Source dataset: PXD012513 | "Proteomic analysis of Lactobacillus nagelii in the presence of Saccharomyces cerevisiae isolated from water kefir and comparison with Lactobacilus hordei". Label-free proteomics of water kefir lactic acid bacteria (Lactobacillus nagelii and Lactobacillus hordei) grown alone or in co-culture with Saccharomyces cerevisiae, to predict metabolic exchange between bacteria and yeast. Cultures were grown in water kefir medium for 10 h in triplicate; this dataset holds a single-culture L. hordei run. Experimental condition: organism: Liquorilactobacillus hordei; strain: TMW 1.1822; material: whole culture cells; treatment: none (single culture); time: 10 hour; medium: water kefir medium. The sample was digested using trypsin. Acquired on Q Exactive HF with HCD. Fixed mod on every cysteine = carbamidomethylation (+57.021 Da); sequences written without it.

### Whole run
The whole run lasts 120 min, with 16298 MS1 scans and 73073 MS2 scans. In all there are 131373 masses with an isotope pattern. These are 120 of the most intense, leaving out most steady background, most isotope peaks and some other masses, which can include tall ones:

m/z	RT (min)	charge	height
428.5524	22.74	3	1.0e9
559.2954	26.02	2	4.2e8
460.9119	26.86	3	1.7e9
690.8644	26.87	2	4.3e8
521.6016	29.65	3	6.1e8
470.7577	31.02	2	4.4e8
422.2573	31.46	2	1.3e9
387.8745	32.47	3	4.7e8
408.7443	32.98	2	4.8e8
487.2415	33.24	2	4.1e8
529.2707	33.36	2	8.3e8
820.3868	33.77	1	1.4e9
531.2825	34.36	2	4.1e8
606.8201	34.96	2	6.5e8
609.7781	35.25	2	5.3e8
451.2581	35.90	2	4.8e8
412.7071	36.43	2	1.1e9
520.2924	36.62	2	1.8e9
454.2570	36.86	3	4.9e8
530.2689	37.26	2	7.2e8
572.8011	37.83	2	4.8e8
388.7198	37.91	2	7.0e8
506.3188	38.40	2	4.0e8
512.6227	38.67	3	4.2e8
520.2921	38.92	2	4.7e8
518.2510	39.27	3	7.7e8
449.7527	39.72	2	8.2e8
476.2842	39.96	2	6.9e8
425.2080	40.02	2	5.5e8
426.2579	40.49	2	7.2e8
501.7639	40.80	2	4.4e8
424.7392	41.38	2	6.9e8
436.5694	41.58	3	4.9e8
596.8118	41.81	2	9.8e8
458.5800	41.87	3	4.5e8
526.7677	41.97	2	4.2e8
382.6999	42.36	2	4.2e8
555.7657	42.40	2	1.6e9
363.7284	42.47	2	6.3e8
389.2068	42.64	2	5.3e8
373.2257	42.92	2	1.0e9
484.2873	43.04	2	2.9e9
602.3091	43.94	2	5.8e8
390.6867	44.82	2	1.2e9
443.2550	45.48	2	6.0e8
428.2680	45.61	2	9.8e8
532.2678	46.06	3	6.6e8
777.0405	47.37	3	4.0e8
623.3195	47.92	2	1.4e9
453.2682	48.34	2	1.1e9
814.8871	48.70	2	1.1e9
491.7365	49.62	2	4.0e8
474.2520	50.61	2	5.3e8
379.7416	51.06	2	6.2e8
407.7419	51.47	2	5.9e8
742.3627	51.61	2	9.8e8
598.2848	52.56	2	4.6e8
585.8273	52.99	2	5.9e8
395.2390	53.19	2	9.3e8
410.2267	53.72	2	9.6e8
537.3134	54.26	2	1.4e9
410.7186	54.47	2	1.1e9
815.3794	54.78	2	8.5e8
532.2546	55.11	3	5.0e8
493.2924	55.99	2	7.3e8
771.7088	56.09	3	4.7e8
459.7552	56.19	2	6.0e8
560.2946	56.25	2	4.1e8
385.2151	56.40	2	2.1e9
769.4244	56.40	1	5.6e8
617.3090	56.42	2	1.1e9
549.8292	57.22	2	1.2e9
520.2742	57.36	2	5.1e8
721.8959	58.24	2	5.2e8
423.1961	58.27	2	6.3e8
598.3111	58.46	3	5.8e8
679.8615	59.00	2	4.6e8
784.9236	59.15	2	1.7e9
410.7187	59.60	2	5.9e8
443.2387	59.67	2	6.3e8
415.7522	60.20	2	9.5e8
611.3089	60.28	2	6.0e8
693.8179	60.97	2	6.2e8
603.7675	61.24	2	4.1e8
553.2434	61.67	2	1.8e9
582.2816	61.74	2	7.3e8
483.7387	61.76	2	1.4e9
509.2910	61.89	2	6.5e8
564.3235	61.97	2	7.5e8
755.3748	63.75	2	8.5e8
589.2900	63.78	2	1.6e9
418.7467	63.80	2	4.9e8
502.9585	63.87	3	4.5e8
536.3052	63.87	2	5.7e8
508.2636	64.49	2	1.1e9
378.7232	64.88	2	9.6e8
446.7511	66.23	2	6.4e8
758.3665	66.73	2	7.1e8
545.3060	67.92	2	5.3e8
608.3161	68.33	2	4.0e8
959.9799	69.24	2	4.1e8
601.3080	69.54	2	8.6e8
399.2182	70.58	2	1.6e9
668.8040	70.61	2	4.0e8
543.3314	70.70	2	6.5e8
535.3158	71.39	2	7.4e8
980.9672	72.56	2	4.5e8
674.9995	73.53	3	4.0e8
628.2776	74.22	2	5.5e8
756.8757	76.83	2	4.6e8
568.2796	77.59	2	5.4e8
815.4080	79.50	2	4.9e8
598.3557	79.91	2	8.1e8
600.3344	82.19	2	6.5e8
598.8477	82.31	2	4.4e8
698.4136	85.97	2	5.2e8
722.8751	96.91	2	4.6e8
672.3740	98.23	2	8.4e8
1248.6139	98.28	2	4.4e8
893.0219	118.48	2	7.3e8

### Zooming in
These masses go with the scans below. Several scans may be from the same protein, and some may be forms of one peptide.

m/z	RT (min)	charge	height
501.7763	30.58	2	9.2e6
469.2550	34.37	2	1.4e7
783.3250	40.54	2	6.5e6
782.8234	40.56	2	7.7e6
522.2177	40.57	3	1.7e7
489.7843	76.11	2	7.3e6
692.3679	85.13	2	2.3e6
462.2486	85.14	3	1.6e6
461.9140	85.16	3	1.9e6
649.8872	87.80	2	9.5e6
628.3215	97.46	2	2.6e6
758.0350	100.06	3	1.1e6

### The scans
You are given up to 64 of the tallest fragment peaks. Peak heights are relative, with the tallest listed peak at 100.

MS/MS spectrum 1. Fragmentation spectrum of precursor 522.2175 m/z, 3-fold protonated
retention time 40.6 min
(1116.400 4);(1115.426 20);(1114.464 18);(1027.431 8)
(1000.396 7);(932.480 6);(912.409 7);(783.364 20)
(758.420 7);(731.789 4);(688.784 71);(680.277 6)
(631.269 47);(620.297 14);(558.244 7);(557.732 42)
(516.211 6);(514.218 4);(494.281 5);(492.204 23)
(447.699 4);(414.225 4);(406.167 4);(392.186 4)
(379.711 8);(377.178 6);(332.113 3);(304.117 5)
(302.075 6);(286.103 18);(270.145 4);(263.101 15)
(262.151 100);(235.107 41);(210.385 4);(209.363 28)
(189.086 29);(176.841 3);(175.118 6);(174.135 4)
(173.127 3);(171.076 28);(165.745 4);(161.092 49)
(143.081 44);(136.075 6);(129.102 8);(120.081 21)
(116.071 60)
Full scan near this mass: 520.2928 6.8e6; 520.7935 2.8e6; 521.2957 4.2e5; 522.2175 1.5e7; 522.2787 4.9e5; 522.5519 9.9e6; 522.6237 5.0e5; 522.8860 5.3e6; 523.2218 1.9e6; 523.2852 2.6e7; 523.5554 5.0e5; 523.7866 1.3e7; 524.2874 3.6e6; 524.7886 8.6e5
Shortlist:
  STDFSDEYKDDSR	0.99
Peak assignments: 175.12 [y1], 262.15 [y2], 377.18 [y3], 492.20 [y4], 620.30 [y5], 783.36 [y6], 392.19 [y6^2], 912.41 [y7], 1027.43 [y8], 514.22 [y8^2], 1114.46 [y9], 557.73 [y9^2], 631.27 [y10^2], 688.78 [y11^2], 189.09 [b2], 304.12 [b3], 447.70 [y7-H2O^2], 680.28 [y11-NH3^2], 171.08 [b2-H2O], 286.10 [b3-H2O], 161.09 [a2], 516.21 [precursor-H2O^3], 235.11 [int FS], 263.10 [int DF], 120.08 [imm(F)], 136.08 [imm(Y)]

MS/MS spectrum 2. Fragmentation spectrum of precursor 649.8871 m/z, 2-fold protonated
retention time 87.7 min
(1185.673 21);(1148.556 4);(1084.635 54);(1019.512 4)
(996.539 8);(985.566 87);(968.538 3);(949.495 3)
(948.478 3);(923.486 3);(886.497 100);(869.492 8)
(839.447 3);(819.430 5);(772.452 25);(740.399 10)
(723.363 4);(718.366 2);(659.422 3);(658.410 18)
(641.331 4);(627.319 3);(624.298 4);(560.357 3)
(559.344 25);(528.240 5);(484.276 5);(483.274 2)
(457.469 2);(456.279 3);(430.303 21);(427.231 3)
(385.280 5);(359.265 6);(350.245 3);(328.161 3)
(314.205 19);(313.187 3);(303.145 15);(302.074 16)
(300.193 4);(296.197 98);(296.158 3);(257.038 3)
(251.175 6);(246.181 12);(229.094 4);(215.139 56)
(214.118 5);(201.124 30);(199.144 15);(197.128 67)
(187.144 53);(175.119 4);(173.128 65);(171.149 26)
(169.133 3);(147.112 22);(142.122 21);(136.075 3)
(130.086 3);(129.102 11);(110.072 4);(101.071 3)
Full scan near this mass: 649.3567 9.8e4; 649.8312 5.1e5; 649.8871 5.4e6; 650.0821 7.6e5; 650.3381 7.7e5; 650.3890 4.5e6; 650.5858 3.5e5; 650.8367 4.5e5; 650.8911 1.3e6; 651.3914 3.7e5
Shortlist:
  ITVVNNVEALVK	0.99
Peak assignments: 147.11 [y1], 246.18 [y2], 359.27 [y3], 430.30 [y4], 559.34 [y5], 658.41 [y6], 772.45 [y7], 886.50 [y8], 985.57 [y9], 1084.64 [y10], 1185.67 [y11], 215.14 [b2], 314.21 [b3], 129.10 [y1-H2O], 130.09 [y1-NH3], 968.54 [y9-NH3], 484.28 [y9-H2O^2], 197.13 [b2-H2O], 296.20 [b3-H2O], 923.49 [b9-NH3], 187.14 [a2], 171.15 [int VV-CO], 173.13 [int TV-CO], 199.14 [int VV], 201.12 [int TV], 214.12 [int VN], 229.09 [int NN], 300.19 [int TVV], 313.19 [int VVN], 328.16 [int VNN], 427.23 [int VVNN]

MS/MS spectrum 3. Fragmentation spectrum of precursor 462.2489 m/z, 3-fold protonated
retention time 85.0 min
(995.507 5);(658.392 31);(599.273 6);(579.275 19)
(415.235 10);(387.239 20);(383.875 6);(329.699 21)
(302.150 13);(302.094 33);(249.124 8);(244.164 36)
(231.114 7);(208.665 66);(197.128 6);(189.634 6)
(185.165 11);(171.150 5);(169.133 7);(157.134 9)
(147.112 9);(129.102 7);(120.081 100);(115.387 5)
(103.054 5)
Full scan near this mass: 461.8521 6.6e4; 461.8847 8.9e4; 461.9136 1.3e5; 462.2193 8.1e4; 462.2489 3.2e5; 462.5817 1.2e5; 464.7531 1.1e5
Shortlist:
  KTFDSFPGFLPK with an M+1 precursor	0.90
Peak assignments: 147.11 [y1], 244.16 [y2], 658.39 [y6], 329.70 [y6^2], 579.28 [b5], 129.10 [y1-H2O], 231.11 [int TF-H2O], 249.12 [int TF], 302.15 [int FPG], 415.24 [int PGFL], 120.08 [imm(F)]

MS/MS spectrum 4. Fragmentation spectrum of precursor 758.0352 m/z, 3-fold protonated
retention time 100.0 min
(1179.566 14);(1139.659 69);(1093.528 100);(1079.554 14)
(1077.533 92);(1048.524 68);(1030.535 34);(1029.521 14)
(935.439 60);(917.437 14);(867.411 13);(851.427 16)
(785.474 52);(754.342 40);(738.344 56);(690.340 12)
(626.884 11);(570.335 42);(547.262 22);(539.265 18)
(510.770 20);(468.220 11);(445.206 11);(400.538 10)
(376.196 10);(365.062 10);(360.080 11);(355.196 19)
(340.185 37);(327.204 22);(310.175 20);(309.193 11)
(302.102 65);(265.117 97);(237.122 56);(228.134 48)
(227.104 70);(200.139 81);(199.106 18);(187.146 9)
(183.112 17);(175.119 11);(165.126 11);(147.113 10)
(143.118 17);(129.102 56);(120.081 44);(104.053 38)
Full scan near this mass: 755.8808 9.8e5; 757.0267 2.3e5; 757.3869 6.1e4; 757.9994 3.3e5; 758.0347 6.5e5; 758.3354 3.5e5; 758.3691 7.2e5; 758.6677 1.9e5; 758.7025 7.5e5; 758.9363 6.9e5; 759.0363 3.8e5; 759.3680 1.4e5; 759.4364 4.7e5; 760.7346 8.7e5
Shortlist:
  IKGEFSGDTIMPELPM(+15.99)DTFK	0.75
  IKGEFSGDTIM(+15.99)PELPMDTFK	0.15
Positional isomers that this scan does not fully resolve.
Peak assignments (best match): 147.11 [y1], 754.34 [y6], 867.41 [y7], 1093.53 [y9], 547.26 [y9^2], 935.44 [b9], 468.22 [b9^2], 1048.52 [b10], 1179.57 [b11], 129.10 [y1-H2O], 690.34 [y6-CH4SO], 1029.52 [y9-CH4SO], 917.44 [b9-H2O], 340.19 [int PEL], 104.05 [imm(M)], 120.08 [imm(F)]

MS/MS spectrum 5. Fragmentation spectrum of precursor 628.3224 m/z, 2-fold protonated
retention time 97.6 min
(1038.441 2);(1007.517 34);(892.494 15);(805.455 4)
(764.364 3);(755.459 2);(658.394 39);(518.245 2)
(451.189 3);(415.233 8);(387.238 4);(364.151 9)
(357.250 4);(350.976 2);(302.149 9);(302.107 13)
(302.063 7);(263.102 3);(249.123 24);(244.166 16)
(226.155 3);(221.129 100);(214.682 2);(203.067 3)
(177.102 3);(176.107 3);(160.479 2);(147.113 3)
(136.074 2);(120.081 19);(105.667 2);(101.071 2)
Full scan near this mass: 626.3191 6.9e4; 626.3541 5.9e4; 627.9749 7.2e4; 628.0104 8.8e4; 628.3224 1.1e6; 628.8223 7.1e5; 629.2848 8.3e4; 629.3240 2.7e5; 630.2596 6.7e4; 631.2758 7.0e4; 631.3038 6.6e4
Shortlist:
  TFDSFPGFLPK	0.99
Peak assignments: 147.11 [y1], 244.17 [y2], 357.25 [y3], 658.39 [y6], 805.46 [y7], 892.49 [y8], 1007.52 [y9], 249.12 [b2], 364.15 [b3], 451.19 [b4], 226.16 [y2-H2O], 221.13 [a2], 203.07 [int DS], 263.10 [int FD], 302.15 [int FPG], 415.23 [int PGFL], 120.08 [imm(F)]

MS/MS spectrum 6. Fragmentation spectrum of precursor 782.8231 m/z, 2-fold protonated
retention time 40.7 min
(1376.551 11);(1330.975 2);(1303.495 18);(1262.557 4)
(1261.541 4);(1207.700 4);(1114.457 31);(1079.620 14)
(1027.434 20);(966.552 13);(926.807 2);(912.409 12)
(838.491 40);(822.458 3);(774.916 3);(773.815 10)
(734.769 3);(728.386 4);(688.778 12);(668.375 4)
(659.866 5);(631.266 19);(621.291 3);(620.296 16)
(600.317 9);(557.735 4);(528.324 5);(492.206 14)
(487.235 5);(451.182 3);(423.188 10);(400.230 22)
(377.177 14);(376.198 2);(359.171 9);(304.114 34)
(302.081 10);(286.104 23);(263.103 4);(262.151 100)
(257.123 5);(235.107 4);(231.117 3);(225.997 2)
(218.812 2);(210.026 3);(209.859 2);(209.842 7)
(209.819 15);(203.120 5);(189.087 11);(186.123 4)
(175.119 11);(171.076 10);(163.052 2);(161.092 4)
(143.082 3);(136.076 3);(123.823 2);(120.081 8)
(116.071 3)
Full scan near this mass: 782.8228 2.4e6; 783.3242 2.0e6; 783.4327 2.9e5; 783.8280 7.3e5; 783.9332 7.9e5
Same neutral mass as scan 1, at another charge and at about the same time. Recurring here: scan 1's y4, y5, y7, y8, y9, y9^2, y10^2 and y11^2.
Shortlist:
  STDFSDEYKDDSR	0.99
Peak assignments: 175.12 [y1], 262.15 [y2], 377.18 [y3], 492.21 [y4], 620.30 [y5], 912.41 [y7], 1027.43 [y8], 1114.46 [y9], 557.74 [y9^2], 1261.54 [y10], 631.27 [y10^2], 1376.55 [y11], 688.78 [y11^2], 189.09 [b2], 304.11 [b3], 451.18 [b4], 1303.50 [b11], 359.17 [y3-H2O], 171.08 [b2-H2O], 286.10 [b3-H2O], 161.09 [a2], 423.19 [a4], 773.82 [precursor-H2O^2], 235.11 [int FS], 263.10 [int DF], 120.08 [imm(F)], 136.08 [imm(Y)]
Apparently also in the isolation window: MVQQLQPNVKPQR/2 at m/z 783.43, with 231.12 [b2], 400.23 [y3], 487.24 [b4], 528.32 [y4], 600.32 [b5], 838.49 [y7], 966.55 [y8]

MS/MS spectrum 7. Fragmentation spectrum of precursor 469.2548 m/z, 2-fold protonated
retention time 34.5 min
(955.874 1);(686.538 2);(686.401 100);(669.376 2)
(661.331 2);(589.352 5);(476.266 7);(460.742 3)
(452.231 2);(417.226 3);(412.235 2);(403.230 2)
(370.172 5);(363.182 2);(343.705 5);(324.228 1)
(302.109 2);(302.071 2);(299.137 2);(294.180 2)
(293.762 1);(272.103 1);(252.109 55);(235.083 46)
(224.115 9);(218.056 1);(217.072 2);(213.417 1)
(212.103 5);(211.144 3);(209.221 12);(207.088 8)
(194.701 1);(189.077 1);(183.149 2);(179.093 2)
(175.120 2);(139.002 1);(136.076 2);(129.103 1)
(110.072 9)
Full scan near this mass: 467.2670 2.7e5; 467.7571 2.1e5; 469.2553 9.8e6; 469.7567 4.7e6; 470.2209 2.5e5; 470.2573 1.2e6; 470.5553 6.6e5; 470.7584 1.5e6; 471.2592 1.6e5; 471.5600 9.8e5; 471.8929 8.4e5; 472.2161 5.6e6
Shortlist:
  NHPIIMGR	0.99
Peak assignments: 175.12 [y1], 363.18 [y3], 476.27 [y4], 589.35 [y5], 686.40 [y6], 343.71 [y6^2], 412.24 [y7^2], 252.11 [b2], 669.38 [y6-NH3], 235.08 [b2-NH3], 224.12 [a2], 460.74 [precursor-NH3^2], 183.15 [int PI-CO], 211.14 [int PI], 324.23 [int PII], 110.07 [imm(H)]

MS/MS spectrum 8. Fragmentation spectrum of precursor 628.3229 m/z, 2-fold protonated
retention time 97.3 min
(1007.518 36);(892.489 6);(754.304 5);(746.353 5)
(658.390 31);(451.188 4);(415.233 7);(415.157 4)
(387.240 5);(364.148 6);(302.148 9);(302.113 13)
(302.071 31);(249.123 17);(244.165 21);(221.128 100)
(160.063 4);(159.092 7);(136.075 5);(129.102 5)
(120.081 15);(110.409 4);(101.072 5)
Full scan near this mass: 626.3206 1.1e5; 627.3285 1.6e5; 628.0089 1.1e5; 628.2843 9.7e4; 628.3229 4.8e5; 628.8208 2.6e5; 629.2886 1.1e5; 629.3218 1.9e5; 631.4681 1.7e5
The same precursor as scan 5 and at about the same time. Recurring here: that scan's b2, b3, b4, y2, y6, y8 and y9.
Shortlist:
  TFDSFPGFLPK	0.99
Peak assignments: 244.17 [y2], 658.39 [y6], 892.49 [y8], 1007.52 [y9], 249.12 [b2], 364.15 [b3], 451.19 [b4], 129.10 [y1-H2O], 221.13 [a2], 302.15 [int FPG], 415.23 [int PGFL], 120.08 [imm(F)]

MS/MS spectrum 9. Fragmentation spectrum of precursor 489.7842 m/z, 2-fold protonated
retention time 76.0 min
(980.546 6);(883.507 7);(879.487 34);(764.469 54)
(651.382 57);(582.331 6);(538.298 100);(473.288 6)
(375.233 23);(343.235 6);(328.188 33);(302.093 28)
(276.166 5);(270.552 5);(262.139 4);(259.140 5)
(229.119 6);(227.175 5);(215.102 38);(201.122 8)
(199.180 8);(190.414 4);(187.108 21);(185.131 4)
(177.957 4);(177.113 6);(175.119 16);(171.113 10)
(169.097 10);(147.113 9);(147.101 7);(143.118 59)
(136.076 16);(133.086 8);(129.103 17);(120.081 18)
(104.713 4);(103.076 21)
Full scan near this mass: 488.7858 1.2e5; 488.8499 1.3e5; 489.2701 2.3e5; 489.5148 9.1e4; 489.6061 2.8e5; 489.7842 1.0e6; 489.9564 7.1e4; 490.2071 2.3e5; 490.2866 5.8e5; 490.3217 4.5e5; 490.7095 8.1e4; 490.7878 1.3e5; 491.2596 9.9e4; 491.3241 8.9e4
Shortlist:
  VDLLYVTR	0.99
Peak assignments: 175.12 [y1], 276.17 [y2], 375.23 [y3], 538.30 [y4], 651.38 [y5], 764.47 [y6], 879.49 [y7], 215.10 [b2], 328.19 [b3], 259.14 [y2-NH3], 187.11 [a2], 199.18 [int LL-CO], 201.12 [int VT], 227.18 [int LL], 229.12 [int DL], 136.08 [imm(Y)]

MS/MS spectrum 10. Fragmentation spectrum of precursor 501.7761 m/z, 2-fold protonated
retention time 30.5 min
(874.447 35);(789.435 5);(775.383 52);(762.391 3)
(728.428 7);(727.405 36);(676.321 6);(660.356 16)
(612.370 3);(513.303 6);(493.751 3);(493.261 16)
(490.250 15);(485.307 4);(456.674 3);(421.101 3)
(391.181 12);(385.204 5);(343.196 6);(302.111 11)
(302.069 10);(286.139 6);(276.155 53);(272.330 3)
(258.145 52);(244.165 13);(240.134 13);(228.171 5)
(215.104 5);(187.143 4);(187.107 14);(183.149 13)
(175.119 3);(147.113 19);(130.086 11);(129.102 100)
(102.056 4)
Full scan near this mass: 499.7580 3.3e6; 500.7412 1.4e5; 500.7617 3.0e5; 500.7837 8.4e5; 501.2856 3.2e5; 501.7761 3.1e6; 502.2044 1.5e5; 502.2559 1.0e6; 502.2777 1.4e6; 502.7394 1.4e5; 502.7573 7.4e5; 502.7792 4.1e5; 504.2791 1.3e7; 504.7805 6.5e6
Shortlist:
  KVDGIVDEK	0.99
Peak assignments: 147.11 [y1], 276.16 [y2], 391.18 [y3], 490.25 [y4], 660.36 [y6], 775.38 [y7], 874.45 [y8], 228.17 [b2], 343.20 [b3], 513.30 [b5], 612.37 [b6], 727.41 [b7], 129.10 [y1-H2O], 130.09 [y1-NH3], 258.15 [y2-H2O], 485.31 [a5], 493.26 [precursor-NH3^2], 187.11 [int VD-CO], 215.10 [int VD], 286.14 [int DGI], 102.06 [imm(E)]

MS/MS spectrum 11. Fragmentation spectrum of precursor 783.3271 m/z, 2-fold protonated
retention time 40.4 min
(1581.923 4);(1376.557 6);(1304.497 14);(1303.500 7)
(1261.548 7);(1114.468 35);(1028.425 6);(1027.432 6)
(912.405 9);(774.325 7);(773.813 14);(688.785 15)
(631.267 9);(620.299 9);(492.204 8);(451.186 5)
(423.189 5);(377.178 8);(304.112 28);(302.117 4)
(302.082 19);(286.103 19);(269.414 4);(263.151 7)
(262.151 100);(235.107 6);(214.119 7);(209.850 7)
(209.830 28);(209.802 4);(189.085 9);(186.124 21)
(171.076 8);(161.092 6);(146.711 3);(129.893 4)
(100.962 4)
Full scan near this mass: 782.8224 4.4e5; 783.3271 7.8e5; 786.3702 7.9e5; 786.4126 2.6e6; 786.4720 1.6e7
Shortlist:
  STDFSDEYKDDSR with an M+1 precursor	0.99
Peak assignments: 262.15 [y2], 377.18 [y3], 492.20 [y4], 620.30 [y5], 912.41 [y7], 1027.43 [y8], 1114.47 [y9], 1261.55 [y10], 631.27 [y10^2], 1376.56 [y11], 688.79 [y11^2], 189.09 [b2], 304.11 [b3], 451.19 [b4], 1303.50 [b11], 171.08 [b2-H2O], 286.10 [b3-H2O], 161.09 [a2], 423.19 [a4], 773.81 [precursor-H2O^2], 235.11 [int FS], 1304.50 [b11 isotope]

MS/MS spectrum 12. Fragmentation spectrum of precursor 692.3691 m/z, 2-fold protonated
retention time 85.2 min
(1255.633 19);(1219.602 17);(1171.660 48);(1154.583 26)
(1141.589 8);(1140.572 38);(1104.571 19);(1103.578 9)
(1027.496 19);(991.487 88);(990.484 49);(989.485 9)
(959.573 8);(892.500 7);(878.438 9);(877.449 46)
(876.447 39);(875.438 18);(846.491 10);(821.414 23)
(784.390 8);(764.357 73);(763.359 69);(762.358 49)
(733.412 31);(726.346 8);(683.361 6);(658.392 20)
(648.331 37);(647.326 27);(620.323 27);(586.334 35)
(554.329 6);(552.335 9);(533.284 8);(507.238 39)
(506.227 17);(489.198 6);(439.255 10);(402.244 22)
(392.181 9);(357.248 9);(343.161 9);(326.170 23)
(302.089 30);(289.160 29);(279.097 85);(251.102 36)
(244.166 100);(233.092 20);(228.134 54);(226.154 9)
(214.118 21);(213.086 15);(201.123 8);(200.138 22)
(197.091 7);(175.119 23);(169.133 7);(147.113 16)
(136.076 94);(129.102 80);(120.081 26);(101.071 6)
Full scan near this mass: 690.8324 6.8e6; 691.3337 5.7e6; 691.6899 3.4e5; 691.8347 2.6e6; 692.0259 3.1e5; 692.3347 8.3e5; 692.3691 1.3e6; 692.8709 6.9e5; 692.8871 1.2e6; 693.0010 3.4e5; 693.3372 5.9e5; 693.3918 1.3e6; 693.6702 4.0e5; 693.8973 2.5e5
Relative to scan 8, the neutral mass is about 128.09 Da heavier. Shared peaks include that scan's y2, y6 and y8.
Shortlist:
  KTFDSFPGFLPK	0.99
Peak assignments: 147.11 [y1], 244.17 [y2], 357.25 [y3], 658.39 [y6], 892.50 [y8], 1154.58 [y10], 1255.63 [y11], 726.35 [b6], 1027.50 [b9], 1140.57 [b10], 129.10 [y1-H2O], 226.15 [y2-H2O], 990.48 [y9-NH3], 1219.60 [b11-H2O], 683.36 [precursor-H2O^2], 120.08 [imm(F)]
Apparently also in the isolation window: YDINIDNMINR/2 at m/z 690.83, with 175.12 [y1], 279.10 [b2], 289.16 [y2], 392.18 [b3], 402.24 [y3], 506.23 [b4], 533.28 [y4], 647.33 [y5], 762.36 [y6], 875.44 [y7], 989.49 [y8]

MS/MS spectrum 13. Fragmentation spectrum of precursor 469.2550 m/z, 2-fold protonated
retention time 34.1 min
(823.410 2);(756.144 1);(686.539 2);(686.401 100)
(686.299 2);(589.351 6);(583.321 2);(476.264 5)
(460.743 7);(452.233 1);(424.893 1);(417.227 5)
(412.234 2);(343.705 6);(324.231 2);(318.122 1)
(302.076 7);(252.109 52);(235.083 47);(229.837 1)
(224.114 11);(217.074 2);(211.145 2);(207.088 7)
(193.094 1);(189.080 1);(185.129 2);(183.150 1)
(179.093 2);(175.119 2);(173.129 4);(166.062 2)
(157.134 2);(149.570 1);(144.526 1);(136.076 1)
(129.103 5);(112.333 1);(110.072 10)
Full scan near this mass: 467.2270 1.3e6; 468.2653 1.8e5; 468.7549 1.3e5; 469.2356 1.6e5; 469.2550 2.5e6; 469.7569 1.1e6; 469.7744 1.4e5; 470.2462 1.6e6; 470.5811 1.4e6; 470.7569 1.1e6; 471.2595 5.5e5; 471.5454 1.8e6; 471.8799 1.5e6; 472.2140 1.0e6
The same precursor as scan 7 and at about the same time. Shared peaks include that scan's b2, y1, y4, y5, y6, y6^2 and y7^2.
Shortlist:
  NHPIIMGR	0.99
Peak assignments: 175.12 [y1], 476.26 [y4], 589.35 [y5], 686.40 [y6], 343.71 [y6^2], 412.23 [y7^2], 252.11 [b2], 235.08 [b2-NH3], 224.11 [a2], 460.74 [precursor-NH3^2], 183.15 [int PI-CO], 211.15 [int PI], 324.23 [int PII], 110.07 [imm(H)]

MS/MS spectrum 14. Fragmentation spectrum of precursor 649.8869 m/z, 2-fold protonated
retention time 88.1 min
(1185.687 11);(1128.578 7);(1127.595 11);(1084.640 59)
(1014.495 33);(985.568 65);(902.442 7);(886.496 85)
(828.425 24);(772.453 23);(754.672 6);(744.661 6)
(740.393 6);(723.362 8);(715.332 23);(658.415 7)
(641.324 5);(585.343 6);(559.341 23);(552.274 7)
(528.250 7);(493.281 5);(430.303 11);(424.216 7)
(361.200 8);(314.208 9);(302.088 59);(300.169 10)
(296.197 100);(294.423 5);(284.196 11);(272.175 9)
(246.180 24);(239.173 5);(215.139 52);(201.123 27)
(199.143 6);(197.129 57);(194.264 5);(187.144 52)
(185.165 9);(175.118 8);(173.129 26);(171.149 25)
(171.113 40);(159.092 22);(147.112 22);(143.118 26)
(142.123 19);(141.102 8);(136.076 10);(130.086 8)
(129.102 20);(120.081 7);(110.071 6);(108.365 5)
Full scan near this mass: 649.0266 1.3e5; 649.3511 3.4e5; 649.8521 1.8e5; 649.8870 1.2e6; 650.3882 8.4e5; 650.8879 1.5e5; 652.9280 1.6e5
The same precursor as scan 2 and at about the same time. The peaks in common include that scan's y4, y5, y6, y7, y8, y9, y10 and y11.
Shortlist:
  ITVVNNVEALVK	0.99
Peak assignments: 147.11 [y1], 246.18 [y2], 430.30 [y4], 559.34 [y5], 658.42 [y6], 772.45 [y7], 886.50 [y8], 985.57 [y9], 493.28 [y9^2], 1084.64 [y10], 1185.69 [y11], 215.14 [b2], 314.21 [b3], 129.10 [y1-H2O], 130.09 [y1-NH3], 197.13 [b2-H2O], 296.20 [b3-H2O], 187.14 [a2], 171.15 [int VV-CO], 173.13 [int TV-CO], 199.14 [int VV], 201.12 [int TV]
Apparently also in the isolation window: AVIWLYQYNK/2 at m/z 649.35, with 171.11 [b2], 284.20 [b3], 424.22 [y3], 552.27 [y4], 828.43 [y6], 1127.60 [y8]

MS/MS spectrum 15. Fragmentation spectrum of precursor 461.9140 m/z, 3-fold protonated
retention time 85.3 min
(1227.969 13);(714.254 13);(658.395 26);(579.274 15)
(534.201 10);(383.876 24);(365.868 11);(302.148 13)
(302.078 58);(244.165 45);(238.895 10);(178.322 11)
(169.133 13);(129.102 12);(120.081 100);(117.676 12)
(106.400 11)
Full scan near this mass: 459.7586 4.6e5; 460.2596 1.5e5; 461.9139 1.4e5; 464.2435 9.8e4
Compared with scan 8, this peptide measures about 128.09 Da heavier. Shared peaks include that scan's y2 and y6. Shifted by that mass: that scan's b4 to 579.27 (b5 here).
Shortlist:
  KTFDSFPGFLPK	0.90
Peak assignments: 244.17 [y2], 658.40 [y6], 579.27 [b5], 129.10 [y1-H2O], 302.15 [int FPG], 120.08 [imm(F)]

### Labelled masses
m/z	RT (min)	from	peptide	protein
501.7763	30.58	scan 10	KVDGIVDEK	Dihydrofolate reductase (A0A3S6QQ76)
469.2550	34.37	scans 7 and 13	NHPIIMGR	Dihydrofolate reductase (A0A3S6QQ76)
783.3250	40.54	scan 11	STDFSDEYKDDSR with an M+1 precursor	Dihydrofolate reductase (A0A3S6QQ76)
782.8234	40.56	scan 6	STDFSDEYKDDSR	Dihydrofolate reductase (A0A3S6QQ76)
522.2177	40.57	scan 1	STDFSDEYKDDSR	Dihydrofolate reductase (A0A3S6QQ76)
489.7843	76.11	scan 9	VDLLYVTR	Dihydrofolate reductase (A0A3S6QQ76)
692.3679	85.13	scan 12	KTFDSFPGFLPK	Dihydrofolate reductase (A0A3S6QQ76)
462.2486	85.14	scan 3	KTFDSFPGFLPK with an M+1 precursor	Dihydrofolate reductase (A0A3S6QQ76)
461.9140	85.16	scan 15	KTFDSFPGFLPK	Dihydrofolate reductase (A0A3S6QQ76)
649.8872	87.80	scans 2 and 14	ITVVNNVEALVK	Dihydrofolate reductase (A0A3S6QQ76)
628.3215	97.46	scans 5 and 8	TFDSFPGFLPK	Dihydrofolate reductase (A0A3S6QQ76)
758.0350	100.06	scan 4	IKGEFSGDTIMPELPM(+15.99)DTFK (site uncertain)	Dihydrofolate reductase (A0A3S6QQ76)

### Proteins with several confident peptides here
- Scans 1, 2, 3, 4, 5, 6, 7, 8, 9, 10, 11, 12, 13, 14 and 15: 8 peptides of Dihydrofolate reductase (BSQ49_06330, A0A3S6QQ76, Liquorilactobacillus hordei). These scans cover residues 37-56, 65-89, 114-141 and 145-153 of its 167 residues.